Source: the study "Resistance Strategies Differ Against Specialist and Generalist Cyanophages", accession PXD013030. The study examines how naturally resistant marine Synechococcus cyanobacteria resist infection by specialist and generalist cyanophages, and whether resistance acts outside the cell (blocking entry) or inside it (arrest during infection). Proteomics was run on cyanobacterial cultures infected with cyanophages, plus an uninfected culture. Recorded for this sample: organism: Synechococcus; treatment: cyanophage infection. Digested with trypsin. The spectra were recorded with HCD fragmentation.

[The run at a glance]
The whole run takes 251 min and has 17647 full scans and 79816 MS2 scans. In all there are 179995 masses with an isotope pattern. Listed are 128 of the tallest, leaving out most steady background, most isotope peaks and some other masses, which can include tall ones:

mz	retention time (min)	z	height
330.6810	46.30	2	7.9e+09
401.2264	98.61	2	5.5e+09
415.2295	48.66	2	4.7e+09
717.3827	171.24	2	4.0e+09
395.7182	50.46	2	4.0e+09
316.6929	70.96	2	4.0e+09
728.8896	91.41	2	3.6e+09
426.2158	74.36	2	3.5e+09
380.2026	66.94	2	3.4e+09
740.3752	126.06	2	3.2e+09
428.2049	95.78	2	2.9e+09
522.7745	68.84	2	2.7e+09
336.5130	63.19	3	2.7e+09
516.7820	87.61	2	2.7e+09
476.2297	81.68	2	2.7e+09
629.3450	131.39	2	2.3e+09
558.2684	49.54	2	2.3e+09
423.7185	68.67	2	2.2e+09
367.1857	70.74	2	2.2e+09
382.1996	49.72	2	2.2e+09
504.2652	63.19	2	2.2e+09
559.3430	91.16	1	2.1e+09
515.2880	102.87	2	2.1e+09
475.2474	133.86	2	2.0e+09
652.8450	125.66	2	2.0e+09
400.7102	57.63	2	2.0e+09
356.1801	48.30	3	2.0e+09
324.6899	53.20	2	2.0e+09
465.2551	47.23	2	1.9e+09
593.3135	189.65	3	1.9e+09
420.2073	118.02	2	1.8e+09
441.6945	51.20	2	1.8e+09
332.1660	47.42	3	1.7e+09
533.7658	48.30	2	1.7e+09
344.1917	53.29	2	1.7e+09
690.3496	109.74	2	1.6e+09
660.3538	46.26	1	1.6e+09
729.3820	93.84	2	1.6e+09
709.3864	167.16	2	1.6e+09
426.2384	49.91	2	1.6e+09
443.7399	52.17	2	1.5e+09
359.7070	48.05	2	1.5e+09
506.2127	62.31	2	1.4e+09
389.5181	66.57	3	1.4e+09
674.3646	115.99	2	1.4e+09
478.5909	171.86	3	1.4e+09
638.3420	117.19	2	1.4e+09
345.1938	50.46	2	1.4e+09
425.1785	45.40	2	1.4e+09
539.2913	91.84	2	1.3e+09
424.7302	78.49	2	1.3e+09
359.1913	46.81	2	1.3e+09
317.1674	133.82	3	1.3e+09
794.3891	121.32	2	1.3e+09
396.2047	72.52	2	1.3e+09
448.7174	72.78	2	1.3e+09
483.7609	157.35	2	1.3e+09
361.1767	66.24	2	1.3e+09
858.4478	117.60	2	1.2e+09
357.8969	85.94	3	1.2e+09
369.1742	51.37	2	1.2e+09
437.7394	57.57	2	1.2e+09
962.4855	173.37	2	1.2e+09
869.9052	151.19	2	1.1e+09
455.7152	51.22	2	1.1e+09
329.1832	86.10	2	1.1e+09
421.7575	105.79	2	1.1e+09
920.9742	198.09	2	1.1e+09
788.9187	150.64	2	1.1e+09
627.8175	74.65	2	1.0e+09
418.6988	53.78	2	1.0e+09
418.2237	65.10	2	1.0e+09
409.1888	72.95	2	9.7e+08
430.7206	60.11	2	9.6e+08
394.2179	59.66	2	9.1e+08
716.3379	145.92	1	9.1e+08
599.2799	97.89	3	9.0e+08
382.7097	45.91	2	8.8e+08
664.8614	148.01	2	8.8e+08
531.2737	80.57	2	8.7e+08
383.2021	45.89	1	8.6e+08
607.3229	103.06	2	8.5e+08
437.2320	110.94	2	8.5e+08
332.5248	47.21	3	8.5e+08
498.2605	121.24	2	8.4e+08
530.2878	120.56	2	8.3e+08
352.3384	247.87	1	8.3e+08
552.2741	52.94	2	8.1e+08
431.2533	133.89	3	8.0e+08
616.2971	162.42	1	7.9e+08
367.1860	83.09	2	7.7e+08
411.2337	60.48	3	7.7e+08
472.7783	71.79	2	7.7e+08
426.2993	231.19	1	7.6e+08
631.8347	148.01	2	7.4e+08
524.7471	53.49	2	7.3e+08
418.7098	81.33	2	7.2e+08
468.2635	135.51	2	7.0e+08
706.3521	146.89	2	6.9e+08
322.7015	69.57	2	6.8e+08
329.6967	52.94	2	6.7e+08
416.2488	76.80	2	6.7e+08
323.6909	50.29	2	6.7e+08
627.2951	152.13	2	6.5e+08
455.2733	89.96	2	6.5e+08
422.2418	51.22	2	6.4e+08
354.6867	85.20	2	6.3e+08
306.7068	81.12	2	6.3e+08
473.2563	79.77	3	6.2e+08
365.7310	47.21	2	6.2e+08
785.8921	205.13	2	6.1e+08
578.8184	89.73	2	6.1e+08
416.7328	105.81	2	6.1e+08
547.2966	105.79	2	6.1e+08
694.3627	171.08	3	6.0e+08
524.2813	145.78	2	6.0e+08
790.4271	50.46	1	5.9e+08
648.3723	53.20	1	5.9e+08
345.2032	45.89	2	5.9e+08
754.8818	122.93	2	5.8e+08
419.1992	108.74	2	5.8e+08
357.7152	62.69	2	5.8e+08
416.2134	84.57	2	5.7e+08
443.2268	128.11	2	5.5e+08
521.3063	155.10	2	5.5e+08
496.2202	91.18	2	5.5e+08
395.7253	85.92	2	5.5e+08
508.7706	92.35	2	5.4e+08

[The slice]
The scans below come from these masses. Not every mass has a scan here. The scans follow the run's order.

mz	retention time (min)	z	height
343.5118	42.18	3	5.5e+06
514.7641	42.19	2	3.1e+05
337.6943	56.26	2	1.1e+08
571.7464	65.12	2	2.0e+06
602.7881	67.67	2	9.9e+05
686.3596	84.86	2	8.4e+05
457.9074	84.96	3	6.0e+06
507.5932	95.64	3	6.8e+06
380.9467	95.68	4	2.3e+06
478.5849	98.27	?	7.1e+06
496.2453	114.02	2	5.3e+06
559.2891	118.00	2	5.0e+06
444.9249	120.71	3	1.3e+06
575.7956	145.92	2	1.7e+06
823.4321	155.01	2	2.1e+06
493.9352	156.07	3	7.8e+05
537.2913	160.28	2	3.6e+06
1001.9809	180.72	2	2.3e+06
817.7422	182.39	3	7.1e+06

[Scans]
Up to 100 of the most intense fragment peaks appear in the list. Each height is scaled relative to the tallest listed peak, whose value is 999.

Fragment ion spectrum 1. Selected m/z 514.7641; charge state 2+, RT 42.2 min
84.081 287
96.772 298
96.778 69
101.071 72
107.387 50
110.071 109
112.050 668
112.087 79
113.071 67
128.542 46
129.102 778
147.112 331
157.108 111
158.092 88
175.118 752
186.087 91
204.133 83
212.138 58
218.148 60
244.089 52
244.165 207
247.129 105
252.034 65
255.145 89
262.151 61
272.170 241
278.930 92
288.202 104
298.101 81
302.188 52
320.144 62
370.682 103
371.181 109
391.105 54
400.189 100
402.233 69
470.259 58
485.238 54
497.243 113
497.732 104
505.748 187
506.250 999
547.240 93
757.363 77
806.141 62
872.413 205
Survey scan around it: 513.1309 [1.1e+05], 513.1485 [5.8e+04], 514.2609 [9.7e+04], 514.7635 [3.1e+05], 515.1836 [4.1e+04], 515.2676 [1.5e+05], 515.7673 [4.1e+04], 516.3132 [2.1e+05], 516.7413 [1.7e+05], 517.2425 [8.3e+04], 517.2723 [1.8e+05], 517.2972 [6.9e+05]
Plausible peptides:
#1 RQDDNKPR (fairly confident)
Peak identities:
immonium K-NH3	84.08
immonium Q	101.07
immonium R-NH3	112.09
y1-H2O	157.11
y1-NH3	158.09
y1	175.12
y2-NH3	255.15
y2	272.17
b3	400.19
prec-H2O++	505.75
prec-NH3++	506.25
b6	757.36
y7	872.41

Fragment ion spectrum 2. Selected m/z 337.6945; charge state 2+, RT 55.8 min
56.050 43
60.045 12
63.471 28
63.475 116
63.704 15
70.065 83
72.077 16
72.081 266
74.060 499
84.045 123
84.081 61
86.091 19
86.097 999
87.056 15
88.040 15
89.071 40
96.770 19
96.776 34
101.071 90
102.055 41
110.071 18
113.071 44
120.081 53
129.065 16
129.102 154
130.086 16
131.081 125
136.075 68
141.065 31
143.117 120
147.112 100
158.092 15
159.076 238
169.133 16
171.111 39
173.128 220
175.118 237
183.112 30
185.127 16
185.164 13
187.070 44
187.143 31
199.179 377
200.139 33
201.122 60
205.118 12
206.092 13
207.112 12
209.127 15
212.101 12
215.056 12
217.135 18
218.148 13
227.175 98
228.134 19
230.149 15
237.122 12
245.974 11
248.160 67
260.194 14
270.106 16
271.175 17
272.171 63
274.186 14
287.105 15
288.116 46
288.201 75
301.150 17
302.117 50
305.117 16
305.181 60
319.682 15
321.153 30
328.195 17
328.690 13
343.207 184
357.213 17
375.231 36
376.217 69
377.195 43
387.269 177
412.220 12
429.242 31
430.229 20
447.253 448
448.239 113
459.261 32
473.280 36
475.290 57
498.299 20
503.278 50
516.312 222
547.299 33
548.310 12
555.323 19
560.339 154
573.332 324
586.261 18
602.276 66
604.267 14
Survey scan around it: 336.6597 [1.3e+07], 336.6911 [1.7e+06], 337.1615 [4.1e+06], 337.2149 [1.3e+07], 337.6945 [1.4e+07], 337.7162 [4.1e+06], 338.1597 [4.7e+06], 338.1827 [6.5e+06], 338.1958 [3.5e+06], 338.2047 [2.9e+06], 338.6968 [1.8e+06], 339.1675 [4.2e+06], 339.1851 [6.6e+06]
Plausible peptides: unidentified

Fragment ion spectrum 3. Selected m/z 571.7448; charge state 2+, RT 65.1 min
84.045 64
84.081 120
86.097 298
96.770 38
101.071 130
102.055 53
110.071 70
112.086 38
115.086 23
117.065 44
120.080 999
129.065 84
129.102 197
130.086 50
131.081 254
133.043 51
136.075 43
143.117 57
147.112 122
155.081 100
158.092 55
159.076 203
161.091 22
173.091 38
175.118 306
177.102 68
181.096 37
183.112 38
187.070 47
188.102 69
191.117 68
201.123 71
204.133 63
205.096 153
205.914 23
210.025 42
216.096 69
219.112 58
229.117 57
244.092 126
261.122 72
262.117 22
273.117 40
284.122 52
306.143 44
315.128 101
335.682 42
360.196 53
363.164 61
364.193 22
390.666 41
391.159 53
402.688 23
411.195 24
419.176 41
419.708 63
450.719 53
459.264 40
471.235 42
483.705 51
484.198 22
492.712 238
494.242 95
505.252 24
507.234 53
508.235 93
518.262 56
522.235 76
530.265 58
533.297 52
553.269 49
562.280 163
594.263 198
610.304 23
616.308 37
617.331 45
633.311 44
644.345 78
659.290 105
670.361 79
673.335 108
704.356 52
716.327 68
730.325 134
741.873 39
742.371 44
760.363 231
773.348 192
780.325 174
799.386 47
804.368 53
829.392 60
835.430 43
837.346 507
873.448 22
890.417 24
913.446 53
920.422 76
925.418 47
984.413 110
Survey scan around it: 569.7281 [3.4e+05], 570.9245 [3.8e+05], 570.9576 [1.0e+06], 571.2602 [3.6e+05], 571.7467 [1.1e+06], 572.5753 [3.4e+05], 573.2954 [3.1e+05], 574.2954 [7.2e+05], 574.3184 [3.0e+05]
Plausible peptides:
#1 SAFGGESM[Oxidation]ANR (confident)
Peak identities:
immonium E-H2O	84.05
immonium E	102.06
immonium R-NH3	112.09
immonium F	120.08
a2	131.08
y1-NH3	158.09
b2	159.08
y1	175.12
int GGE	244.09
int FGG	262.12
b3	306.14
y3	360.20
b4	363.16
y7++	390.67
int FGGE	391.16
y8++	419.18
y9-H2O++	483.71
y9-NH3++	484.20
y9++	492.71
y4	507.23
y5-CH4SO	530.27
y5	594.26
y7-CH4SO	716.33
y8-CH4SO	773.35
y7	780.33
y8	837.35
y9-CH4SO	920.42
y9	984.41

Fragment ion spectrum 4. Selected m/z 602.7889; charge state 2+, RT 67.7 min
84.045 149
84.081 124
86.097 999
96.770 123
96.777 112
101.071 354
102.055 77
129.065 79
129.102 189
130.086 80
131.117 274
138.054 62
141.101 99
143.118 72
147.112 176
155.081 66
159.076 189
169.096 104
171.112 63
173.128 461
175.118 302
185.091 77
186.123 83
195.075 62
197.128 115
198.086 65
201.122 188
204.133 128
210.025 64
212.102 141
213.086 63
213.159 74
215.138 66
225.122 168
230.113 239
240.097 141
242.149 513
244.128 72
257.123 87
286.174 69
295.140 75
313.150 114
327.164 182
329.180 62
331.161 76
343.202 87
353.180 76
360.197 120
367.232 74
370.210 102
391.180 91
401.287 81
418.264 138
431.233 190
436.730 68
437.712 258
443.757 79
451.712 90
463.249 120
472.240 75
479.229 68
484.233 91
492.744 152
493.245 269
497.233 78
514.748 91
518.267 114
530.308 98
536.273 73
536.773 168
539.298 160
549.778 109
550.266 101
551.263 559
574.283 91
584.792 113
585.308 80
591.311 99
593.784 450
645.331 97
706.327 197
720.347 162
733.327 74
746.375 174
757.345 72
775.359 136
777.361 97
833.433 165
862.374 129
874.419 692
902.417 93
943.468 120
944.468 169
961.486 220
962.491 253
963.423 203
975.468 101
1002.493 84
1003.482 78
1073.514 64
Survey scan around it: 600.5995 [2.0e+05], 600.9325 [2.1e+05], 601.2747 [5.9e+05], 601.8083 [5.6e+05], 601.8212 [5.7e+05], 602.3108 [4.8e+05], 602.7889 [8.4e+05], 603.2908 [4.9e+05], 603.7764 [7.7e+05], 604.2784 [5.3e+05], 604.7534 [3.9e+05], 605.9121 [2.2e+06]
Plausible peptides:
#1 QTTPAGMSAANR (confident)
Peak identities:
immonium Q-NH3	84.05
a1	101.07
y1	175.12
b2-H2O	212.10
b2-NH3	213.09
b2	230.11
int AAN	257.12
b3-H2O	313.15
int TPAG	327.16
b3	331.16
y3	360.20
y4	431.23
y9++	437.71
y10-H2O++	479.23
y5	518.27
prec-H2O++	593.78
y7	706.33
y8	777.36
y9	874.42
y10	975.47

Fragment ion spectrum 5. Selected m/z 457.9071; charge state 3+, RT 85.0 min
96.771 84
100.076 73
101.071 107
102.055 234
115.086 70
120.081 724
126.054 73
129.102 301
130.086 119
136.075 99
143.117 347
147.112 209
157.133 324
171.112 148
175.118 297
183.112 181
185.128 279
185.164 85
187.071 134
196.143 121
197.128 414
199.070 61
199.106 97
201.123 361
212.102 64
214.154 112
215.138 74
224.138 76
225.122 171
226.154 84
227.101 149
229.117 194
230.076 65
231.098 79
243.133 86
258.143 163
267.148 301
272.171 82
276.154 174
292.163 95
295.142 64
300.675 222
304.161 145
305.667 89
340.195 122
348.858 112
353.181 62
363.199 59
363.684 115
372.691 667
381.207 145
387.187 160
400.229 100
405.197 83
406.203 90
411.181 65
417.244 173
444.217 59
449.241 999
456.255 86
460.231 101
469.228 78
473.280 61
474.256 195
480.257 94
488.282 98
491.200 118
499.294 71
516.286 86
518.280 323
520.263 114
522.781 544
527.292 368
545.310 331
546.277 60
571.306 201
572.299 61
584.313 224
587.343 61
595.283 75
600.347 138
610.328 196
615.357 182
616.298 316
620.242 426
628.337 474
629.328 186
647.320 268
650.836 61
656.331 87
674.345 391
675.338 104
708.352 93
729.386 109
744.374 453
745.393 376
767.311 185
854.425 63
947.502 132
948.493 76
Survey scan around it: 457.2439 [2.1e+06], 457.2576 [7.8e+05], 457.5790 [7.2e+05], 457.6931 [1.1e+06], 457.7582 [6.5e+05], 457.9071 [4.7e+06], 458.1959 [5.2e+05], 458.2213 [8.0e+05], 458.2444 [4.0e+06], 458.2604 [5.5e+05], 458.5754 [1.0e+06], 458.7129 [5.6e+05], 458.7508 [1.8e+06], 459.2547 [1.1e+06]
Plausible peptides:
#1 ALRGETPELEEK (confident)
Peak identities:
immonium E	102.06
y1-H2O	129.10
y1-NH3	130.09
y1	147.11
a2	157.13
b2	185.13
y2-H2O	258.14
y2	276.15
b6-H2O++	305.67
b7++	363.20
y6-H2O++	363.68
y6++	372.69
y3-H2O	387.19
y3	405.20
int RGET	444.22
int LRGE	456.26
int PELE	469.23
a5	499.29
y4	518.28
b5	527.29
a6	600.35
b6-H2O	610.33
b6	628.34
y5	647.32
y11++	650.84
y6	744.37
b8	854.43

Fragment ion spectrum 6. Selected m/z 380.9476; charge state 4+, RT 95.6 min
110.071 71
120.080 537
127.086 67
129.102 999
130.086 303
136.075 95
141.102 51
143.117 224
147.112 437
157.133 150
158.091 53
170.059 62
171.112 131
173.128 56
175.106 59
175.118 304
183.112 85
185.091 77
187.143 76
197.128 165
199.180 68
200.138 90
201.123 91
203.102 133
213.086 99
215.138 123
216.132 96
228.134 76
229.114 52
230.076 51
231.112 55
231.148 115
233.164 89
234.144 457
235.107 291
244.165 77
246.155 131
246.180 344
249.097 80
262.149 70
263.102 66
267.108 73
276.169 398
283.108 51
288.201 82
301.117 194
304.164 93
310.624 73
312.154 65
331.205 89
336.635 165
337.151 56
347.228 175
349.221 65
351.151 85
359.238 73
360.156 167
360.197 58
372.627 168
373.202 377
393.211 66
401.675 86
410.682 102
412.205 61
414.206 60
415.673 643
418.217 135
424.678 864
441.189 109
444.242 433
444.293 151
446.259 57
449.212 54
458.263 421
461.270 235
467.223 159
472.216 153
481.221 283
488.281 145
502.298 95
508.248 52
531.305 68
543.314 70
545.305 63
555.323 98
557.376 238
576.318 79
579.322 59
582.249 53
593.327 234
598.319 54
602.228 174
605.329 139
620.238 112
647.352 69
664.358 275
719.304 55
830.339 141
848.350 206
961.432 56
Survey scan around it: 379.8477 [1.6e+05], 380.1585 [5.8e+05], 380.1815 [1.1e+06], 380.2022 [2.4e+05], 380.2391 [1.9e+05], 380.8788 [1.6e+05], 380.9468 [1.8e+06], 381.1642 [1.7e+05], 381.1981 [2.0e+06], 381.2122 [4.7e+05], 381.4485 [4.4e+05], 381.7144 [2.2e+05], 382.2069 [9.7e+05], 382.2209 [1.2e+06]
Plausible peptides:
#1 EHESHVEIVNLSK (confident)
Peak identities:
immonium H	110.07
y1-H2O	129.10
y1-NH3	130.09
y1	147.11
y2-H2O	216.13
y2	234.14
b2-H2O	249.10
b2	267.11
b5++	310.62
y3	347.23
b6-H2O++	351.15
b6++	360.16
b7-H2O++	415.67
b7++	424.68
y4-NH3	444.24
y4	461.27
b8-H2O++	472.22
b8++	481.22
y5-NH3	543.31
b5-H2O	602.23
b5	620.24
b6	719.30
b7-H2O	830.34
b7	848.35
b8	961.43

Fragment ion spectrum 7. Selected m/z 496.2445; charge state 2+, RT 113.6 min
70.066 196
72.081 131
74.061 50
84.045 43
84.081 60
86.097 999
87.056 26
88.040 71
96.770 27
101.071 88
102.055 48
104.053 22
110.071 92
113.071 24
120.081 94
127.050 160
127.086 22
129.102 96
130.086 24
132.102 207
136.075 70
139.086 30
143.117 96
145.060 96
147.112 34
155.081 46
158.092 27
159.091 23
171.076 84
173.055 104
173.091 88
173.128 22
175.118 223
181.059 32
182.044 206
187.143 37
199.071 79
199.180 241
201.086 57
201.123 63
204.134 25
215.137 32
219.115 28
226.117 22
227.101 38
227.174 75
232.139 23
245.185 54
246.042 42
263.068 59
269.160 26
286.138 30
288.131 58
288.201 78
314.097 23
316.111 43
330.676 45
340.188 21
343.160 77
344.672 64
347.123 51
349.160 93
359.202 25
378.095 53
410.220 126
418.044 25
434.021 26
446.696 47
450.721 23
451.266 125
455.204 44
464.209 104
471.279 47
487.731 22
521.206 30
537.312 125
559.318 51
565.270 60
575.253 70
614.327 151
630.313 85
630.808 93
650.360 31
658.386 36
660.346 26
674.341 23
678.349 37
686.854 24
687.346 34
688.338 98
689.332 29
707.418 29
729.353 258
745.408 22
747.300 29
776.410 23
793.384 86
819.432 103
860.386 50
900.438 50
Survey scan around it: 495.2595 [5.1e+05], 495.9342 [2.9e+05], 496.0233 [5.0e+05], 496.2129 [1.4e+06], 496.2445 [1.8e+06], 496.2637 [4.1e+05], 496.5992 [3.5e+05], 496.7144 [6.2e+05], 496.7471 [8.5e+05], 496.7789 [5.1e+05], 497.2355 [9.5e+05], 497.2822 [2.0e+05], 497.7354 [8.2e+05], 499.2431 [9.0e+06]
Plausible peptides:
#1 GDPNHPELI (fairly confident)
Peak identities:
immonium P	70.07
immonium E-H2O	84.05
immonium L/I	86.10
immonium N	87.06
immonium D	88.04
immonium E	102.06
immonium H	110.07
y1	132.10
a2	145.06
b2	173.06
y2-H2O	227.17
y2	245.19
int PEL	340.19
int PNH	349.16
y7++	410.22
y4	471.28
prec-NH3++	487.73
b5	521.21
int PNHPE	575.25
int PNHPEL	688.34
b7	747.30
y7	819.43
b8	860.39
Probable second peptide in the scan: DM[Oxidation]DYYLR, 2+, precursor 496.21. Ions: y1 175.12, b2 263.07, y2 288.20, b3 378.10, y3 451.27, y4 614.33, y5 729.35

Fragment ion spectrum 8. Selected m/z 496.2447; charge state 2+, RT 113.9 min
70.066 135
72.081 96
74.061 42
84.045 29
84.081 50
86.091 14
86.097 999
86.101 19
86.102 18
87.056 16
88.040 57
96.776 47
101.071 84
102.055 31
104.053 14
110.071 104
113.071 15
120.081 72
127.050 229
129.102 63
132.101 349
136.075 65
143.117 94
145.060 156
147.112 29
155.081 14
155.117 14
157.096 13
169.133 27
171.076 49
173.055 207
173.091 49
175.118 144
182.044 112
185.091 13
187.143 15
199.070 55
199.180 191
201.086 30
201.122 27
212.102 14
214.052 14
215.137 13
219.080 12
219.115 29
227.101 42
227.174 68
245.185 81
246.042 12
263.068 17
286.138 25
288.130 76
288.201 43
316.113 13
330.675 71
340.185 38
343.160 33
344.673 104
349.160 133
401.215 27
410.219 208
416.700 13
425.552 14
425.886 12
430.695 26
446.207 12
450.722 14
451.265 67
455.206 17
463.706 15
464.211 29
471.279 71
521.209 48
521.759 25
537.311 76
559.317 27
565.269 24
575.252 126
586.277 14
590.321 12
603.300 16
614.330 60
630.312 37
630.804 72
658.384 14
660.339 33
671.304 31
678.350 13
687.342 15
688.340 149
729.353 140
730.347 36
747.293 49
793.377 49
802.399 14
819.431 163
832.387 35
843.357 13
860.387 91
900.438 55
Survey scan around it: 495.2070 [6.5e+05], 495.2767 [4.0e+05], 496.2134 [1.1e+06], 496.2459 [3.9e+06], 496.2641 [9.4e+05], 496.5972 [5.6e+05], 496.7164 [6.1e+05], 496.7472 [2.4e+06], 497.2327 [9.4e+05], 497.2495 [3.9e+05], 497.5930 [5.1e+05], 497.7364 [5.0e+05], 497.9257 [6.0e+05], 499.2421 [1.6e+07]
The same precursor as scan 7 and at about the same time. Shared peaks include scan 7's b2, b5, b8, y1, y2, y4, y7 and y7++.
Plausible peptides:
#1 GDPNHPELI (confident)
Peak identities:
immonium P	70.07
immonium E-H2O	84.05
immonium L/I	86.10
immonium N	87.06
immonium D	88.04
immonium E	102.06
immonium H	110.07
y1	132.10
a2	145.06
b2	173.06
int PN	212.10
int PE	227.10
y2-H2O	227.17
y2	245.19
int PEL	340.19
int PNH	349.16
y7-H2O++	401.22
y7++	410.22
b8++	430.70
y4	471.28
b5	521.21
int PNHPE	575.25
y5-H2O	590.32
int PNHPEL	688.34
y7-NH3	802.40
y7	819.43
a8	832.39
b8-NH3	843.36
b8	860.39

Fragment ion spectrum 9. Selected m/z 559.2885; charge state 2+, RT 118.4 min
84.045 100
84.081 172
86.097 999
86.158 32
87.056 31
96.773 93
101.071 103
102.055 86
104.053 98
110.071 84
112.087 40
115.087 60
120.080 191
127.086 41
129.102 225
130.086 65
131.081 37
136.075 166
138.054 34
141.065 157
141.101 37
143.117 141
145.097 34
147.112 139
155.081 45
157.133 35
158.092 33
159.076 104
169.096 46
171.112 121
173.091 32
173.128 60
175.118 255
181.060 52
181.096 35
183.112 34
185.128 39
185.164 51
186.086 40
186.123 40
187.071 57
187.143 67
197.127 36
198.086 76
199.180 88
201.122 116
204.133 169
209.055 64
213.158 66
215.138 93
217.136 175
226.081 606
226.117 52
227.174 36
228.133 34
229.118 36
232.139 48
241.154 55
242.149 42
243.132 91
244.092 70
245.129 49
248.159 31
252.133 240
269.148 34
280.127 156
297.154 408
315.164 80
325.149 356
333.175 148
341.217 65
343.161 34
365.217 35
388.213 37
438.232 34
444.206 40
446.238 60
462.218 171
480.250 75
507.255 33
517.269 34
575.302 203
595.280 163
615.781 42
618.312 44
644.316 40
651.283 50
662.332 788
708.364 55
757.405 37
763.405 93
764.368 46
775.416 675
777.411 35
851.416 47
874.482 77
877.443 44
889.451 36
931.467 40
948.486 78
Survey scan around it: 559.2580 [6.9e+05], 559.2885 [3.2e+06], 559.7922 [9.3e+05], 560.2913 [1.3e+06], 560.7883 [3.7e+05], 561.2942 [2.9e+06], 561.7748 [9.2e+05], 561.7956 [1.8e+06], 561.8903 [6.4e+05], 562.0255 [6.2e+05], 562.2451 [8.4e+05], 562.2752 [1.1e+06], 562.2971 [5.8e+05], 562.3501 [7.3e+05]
Plausible peptides:
#1 E[Carbamidomethyl]GVISLEEGK (tentative)
#2 [Carbamidomethyl]-EGVISLEEGK (doubtful)
The doubt is over which residue is modified.
Peak identities, taking the likeliest candidate:
immonium E-H2O	84.05
immonium K-NH3	84.08
immonium L/I	86.10
immonium E	102.06
y1-H2O	129.10
y1-NH3	130.09
y1	147.11
a1	159.08
int IS-CO	173.13
int IS-H2O	183.11
int VI-CO	185.16
y2-H2O	186.12
int EG	187.07
int IS	201.12
y2	204.13
int VI	213.16
int LE-CO	215.14
b2-H2O	226.08
int LE	243.13
b2	244.09
a3	315.16
b3-H2O	325.15
y3	333.18
b3	343.16
y7++	388.21
b4-H2O	438.23
y4-H2O	444.21
y4	462.22
y5	575.30
y6-H2O	644.32
y6	662.33
y7-H2O	757.41
y7	775.42
y8	874.48

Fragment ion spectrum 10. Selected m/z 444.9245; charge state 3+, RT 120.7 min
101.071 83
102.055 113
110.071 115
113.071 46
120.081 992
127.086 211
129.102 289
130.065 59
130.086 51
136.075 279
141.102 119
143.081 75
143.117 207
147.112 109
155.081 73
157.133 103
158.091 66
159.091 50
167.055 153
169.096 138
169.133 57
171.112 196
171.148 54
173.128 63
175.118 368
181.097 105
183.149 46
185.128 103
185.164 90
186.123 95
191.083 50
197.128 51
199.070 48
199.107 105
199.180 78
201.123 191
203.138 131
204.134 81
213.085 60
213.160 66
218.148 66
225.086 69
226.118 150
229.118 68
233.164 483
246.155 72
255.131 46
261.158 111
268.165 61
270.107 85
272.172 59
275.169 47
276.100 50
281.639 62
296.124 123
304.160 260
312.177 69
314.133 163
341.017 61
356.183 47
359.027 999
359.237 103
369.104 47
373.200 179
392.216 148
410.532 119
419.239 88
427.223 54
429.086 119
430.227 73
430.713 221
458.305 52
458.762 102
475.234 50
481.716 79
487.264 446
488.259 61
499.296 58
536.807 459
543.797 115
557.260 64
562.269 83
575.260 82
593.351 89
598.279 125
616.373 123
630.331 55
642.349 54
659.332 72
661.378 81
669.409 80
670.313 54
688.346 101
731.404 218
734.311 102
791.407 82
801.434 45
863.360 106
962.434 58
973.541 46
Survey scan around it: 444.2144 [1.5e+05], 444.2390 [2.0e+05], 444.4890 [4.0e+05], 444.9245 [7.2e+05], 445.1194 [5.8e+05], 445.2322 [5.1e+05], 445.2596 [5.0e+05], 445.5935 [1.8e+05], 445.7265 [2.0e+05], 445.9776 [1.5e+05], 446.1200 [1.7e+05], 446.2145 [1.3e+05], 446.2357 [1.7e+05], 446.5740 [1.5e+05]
Plausible peptides:
#1 FLVGK[Carbamidomethyl]DGTVIAR (leaning)
Peak identities:
immonium F	120.08
y1-NH3	158.09
y1	175.12
a2	233.16
y2	246.16
b2	261.16
y3	359.24
y4	458.31
y8++	458.76
y10++	536.81
y11++	593.35
y6	616.37
y7	731.40
y9	973.54

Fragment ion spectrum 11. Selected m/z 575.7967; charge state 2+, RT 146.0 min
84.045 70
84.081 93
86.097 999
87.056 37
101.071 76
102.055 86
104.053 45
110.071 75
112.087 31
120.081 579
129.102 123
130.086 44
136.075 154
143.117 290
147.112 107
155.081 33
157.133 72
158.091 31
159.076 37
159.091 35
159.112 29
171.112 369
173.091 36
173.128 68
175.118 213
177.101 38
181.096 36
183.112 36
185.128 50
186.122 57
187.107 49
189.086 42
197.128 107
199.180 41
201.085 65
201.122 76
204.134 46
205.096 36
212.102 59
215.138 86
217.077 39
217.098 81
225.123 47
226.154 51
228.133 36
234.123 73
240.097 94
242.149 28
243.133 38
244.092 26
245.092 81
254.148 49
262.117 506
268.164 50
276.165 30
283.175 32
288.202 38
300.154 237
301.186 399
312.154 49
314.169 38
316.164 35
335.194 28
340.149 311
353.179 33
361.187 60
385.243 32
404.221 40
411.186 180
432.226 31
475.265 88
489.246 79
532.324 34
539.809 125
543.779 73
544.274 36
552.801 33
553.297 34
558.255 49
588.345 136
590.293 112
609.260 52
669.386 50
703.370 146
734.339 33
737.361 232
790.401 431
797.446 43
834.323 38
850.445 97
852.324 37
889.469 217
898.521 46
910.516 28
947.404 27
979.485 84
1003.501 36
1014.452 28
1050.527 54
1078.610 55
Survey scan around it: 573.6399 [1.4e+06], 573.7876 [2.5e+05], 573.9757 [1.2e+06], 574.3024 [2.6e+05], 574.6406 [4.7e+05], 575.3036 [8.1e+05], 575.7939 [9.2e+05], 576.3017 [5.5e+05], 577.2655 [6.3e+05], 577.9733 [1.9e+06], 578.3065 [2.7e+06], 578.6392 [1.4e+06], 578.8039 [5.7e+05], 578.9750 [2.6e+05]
Plausible peptides:
#1 FNVSDLAQTR (confident)
Peak identities:
immonium Q-NH3	84.05
immonium L/I	86.10
immonium N	87.06
immonium Q	101.07
immonium R-NH3	112.09
immonium F	120.08
y1-NH3	158.09
y1	175.12
a2	234.12
b2-NH3	245.09
b2	262.12
y2	276.17
int DLA	300.15
b3	361.19
y3	404.22
y4	475.27
y5	588.35
y6	703.37
y7	790.40
y8	889.47

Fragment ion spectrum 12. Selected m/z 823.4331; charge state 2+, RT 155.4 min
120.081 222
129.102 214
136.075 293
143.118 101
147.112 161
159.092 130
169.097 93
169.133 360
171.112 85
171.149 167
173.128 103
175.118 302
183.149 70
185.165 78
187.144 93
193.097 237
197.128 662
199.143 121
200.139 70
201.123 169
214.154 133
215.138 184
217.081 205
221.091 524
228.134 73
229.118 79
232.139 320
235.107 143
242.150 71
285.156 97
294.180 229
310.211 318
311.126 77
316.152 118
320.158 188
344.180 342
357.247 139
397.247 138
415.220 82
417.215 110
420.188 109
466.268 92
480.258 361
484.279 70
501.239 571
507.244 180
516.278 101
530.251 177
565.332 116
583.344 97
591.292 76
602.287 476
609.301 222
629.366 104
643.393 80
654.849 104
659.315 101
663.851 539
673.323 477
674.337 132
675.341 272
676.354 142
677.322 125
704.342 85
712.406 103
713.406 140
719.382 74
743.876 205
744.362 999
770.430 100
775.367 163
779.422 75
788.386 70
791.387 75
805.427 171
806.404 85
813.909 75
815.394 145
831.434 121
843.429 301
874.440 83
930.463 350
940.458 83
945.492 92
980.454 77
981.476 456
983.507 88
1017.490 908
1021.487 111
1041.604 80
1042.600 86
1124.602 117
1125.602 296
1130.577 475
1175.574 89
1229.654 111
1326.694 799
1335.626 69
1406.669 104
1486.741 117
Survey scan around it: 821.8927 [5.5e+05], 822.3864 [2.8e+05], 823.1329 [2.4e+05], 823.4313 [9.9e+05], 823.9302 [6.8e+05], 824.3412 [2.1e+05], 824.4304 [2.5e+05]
Plausible peptides:
#1 GYVPVISSVAATPGDGR (confident)
Peak identities:
immonium Y	136.08
int VA-CO	143.12
int VP-CO	169.13
int VA	171.11
int IS-CO	173.13
y1	175.12
a2	193.10
int VP	197.13
int IS	201.12
b2	221.09
y2	232.14
int VAA	242.15
int PVI	310.21
b3	320.16
b4	417.22
y5	501.24
b5	516.28
int PVISSV	583.34
y6	602.29
b6	629.37
y14-H2O++	654.85
y14++	663.85
y7	673.32
y8	744.36
y9	843.43
y10	930.46
y11	1017.49
y12	1130.58
y13	1229.65
y14	1326.69

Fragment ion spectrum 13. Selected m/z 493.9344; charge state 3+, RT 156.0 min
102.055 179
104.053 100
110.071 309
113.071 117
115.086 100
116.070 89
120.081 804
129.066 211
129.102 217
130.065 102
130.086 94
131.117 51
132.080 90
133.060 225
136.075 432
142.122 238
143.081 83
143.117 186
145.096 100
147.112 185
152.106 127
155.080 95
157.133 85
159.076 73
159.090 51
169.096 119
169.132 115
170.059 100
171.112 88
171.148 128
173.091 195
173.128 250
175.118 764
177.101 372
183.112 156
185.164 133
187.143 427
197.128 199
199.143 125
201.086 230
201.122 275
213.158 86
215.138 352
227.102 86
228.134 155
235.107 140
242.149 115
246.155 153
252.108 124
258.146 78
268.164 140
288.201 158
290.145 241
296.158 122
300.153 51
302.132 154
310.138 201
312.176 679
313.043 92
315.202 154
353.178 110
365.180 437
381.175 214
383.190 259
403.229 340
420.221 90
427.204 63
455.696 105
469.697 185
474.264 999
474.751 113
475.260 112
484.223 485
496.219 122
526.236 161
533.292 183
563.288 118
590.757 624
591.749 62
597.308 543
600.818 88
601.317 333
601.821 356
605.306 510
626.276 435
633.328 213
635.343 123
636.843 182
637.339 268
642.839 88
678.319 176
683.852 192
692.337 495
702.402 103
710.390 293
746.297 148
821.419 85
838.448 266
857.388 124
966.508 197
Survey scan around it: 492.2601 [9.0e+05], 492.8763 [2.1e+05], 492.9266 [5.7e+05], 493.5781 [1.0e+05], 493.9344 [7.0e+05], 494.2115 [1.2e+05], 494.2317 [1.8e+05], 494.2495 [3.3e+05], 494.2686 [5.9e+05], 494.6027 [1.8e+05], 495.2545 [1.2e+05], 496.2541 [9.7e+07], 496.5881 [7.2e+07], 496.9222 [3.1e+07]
Plausible peptides:
#1 LTAEVQQLLGDHR (confident)
Peak identities:
immonium E	102.06
immonium H	110.07
y1	175.12
a2	187.14
b2-H2O	197.13
b2	215.14
b3-H2O	268.16
int AEV	300.15
int TAE	302.13
y2	312.18
y3	427.20
y8-H2O++	474.75
y4	484.22
y9++	533.29
y5	597.31
y11++	633.33
y12++	683.85
y6	710.39
y7-NH3	821.42
y7	838.45
y8	966.51

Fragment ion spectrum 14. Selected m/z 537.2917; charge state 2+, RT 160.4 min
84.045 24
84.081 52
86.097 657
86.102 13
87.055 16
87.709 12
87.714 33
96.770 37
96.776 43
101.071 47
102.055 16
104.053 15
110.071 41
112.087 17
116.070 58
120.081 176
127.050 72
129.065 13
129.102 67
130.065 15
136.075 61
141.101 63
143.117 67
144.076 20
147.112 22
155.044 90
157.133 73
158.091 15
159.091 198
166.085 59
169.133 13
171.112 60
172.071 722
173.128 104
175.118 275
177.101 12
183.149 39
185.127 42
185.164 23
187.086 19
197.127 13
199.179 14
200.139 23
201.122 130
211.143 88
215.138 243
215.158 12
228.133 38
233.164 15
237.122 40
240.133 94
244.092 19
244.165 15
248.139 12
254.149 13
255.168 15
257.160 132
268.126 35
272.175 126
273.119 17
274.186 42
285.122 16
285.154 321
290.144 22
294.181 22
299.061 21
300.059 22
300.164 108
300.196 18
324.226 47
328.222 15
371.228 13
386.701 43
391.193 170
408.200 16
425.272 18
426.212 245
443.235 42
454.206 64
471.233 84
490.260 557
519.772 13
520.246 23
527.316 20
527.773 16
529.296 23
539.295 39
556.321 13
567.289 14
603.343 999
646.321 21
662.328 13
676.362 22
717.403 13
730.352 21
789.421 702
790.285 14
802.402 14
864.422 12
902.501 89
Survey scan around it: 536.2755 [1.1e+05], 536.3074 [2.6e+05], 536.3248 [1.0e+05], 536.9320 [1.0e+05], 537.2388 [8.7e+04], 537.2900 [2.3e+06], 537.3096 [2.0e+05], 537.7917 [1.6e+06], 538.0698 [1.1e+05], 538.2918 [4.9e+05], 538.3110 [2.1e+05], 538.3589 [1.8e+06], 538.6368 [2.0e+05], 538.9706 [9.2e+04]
Plausible peptides:
#1 GNLWIVTDR (confident)
Peak identities:
immonium L/I	86.10
immonium N	87.06
immonium R-NH3	112.09
a2	144.08
b2-NH3	155.04
y1-NH3	158.09
immonium W	159.09
b2	172.07
int VT-CO	173.13
y1	175.12
int NL-CO	200.14
int VT	201.12
int NL	228.13
y4-NH3++	237.12
a3	257.16
b3-NH3	268.13
y2-NH3	273.12
b3	285.15
y2	290.14
y6-NH3++	386.70
y3	391.19
a4	443.24
b4-NH3	454.21
b4	471.23
y4	490.26
b5-NH3	567.29
y5	603.34
y6	789.42
y7	902.50

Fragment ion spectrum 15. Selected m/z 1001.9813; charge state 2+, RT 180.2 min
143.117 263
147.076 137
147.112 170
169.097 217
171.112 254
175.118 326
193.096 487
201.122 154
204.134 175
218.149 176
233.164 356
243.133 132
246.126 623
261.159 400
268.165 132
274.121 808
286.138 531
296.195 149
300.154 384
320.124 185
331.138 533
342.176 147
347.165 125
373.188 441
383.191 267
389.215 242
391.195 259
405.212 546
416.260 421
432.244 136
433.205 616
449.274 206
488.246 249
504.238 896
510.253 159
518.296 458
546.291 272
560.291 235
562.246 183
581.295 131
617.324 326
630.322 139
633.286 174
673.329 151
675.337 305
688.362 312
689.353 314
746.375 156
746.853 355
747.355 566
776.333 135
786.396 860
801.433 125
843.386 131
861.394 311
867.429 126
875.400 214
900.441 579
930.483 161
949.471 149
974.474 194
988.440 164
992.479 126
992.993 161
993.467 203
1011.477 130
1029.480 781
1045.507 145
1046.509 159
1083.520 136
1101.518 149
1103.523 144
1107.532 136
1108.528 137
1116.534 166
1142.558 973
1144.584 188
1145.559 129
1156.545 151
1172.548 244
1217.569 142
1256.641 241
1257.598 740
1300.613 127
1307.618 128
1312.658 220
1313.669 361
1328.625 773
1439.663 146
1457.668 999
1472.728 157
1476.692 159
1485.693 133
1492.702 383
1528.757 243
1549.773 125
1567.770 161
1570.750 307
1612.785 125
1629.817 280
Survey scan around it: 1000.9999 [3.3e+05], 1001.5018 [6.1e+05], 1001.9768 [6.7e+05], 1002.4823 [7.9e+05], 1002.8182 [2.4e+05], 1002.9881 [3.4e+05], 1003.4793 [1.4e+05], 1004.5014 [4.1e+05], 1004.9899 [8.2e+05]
Plausible peptides:
#1 LGDFIEADIENPEQDVAK (confident)
Peak identities:
a2	143.12
y1	147.11
b2	171.11
y2-NH3	201.12
y2	218.15
b3	286.14
int ADI	300.15
int GDF	320.12
a4	405.21
y4	432.24
b4	433.21
a5	518.30
b5	546.29
b6	675.34
y6	689.35
b7	746.38
y7	786.40
b8-H2O	843.39
b8	861.39
y8	900.44
b9	974.47
prec-NH3++	993.47
y9-H2O	1011.48
y9	1029.48
b10	1103.52
y10	1142.56
b11	1217.57
y11	1257.60
y12	1328.63
y13-H2O	1439.66
y13	1457.67
y14	1570.75

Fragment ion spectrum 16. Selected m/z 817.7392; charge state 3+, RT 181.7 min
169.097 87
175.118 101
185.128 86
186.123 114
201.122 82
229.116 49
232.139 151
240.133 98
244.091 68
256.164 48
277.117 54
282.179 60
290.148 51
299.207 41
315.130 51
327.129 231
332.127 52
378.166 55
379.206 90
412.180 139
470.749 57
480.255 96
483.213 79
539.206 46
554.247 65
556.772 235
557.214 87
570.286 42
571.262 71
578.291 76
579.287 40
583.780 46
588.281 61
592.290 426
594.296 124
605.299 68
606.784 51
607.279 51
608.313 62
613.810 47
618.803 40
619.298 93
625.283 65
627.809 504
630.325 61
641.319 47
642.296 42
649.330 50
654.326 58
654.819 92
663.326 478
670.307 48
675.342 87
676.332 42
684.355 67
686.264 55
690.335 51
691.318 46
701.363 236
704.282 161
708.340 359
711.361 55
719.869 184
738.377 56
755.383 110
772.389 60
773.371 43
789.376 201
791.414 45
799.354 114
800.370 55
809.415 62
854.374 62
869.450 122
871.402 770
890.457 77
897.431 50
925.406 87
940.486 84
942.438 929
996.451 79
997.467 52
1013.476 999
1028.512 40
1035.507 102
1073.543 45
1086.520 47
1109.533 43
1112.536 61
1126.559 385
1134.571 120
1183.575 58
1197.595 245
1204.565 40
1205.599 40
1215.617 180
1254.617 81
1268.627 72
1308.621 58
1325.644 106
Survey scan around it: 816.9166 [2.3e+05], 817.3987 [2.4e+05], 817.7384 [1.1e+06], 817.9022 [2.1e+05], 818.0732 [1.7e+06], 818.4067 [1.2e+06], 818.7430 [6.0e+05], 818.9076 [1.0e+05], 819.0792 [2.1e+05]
Plausible peptides:
#1 LK[Carbamidomethyl]AMEAPAAGDAAALAAYNNTFGR (leaning)
Peak identities:
int AP	169.10
y1	175.12
int AL	185.13
y2	232.14
int APA	240.13
int AGD	244.09
int AAL	256.16
b2-NH3	282.18
b2	299.21
int AAGD	315.13
int AME	332.13
y3	379.21
int PAAGD	412.18
b9++	470.75
y4	480.26
b11++	556.77
b12-NH3++	583.78
b12++	592.29
y5	594.30
b13-H2O++	618.80
b13-NH3++	619.30
b13++	627.81
b5	630.33
b14-H2O++	654.33
b14-NH3++	654.82
b14++	663.33
y6-H2O	690.34
y6-NH3	691.32
b6	701.36
y6	708.34
b15-NH3++	711.36
b15++	719.87
b16++	755.38
y7-NH3	854.37
b8	869.45
y7	871.40
y8-NH3	925.41
b9	940.49
y8	942.44
y9-NH3	996.45
y9	1013.48
y10-NH3	1109.53
b11	1112.54
y10	1126.56
b12	1183.58
y11	1197.60
b13	1254.62
y12	1268.63
b14-NH3	1308.62
b14	1325.64

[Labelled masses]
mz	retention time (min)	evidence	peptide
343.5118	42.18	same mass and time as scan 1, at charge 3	RQDDNKPR
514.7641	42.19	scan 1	RQDDNKPR
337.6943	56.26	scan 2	no label
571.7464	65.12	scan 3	SAFGGESM[Oxidation]ANR
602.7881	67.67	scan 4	QTTPAGMSAANR
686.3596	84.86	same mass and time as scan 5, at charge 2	ALRGETPELEEK
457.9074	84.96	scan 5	ALRGETPELEEK
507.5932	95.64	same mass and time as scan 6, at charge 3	EHESHVEIVNLSK
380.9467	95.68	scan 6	EHESHVEIVNLSK
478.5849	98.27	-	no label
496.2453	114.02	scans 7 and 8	GDPNHPELI
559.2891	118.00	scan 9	E[Carbamidomethyl]GVISLEEGK (site uncertain)
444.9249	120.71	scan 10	FLVGK[Carbamidomethyl]DGTVIAR (uncertain)
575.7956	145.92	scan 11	FNVSDLAQTR
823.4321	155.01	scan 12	GYVPVISSVAATPGDGR
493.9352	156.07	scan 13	LTAEVQQLLGDHR
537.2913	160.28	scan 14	GNLWIVTDR
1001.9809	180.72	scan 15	LGDFIEADIENPEQDVAK
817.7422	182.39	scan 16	LK[Carbamidomethyl]AMEAPAAGDAAALAAYNNTFGR (uncertain)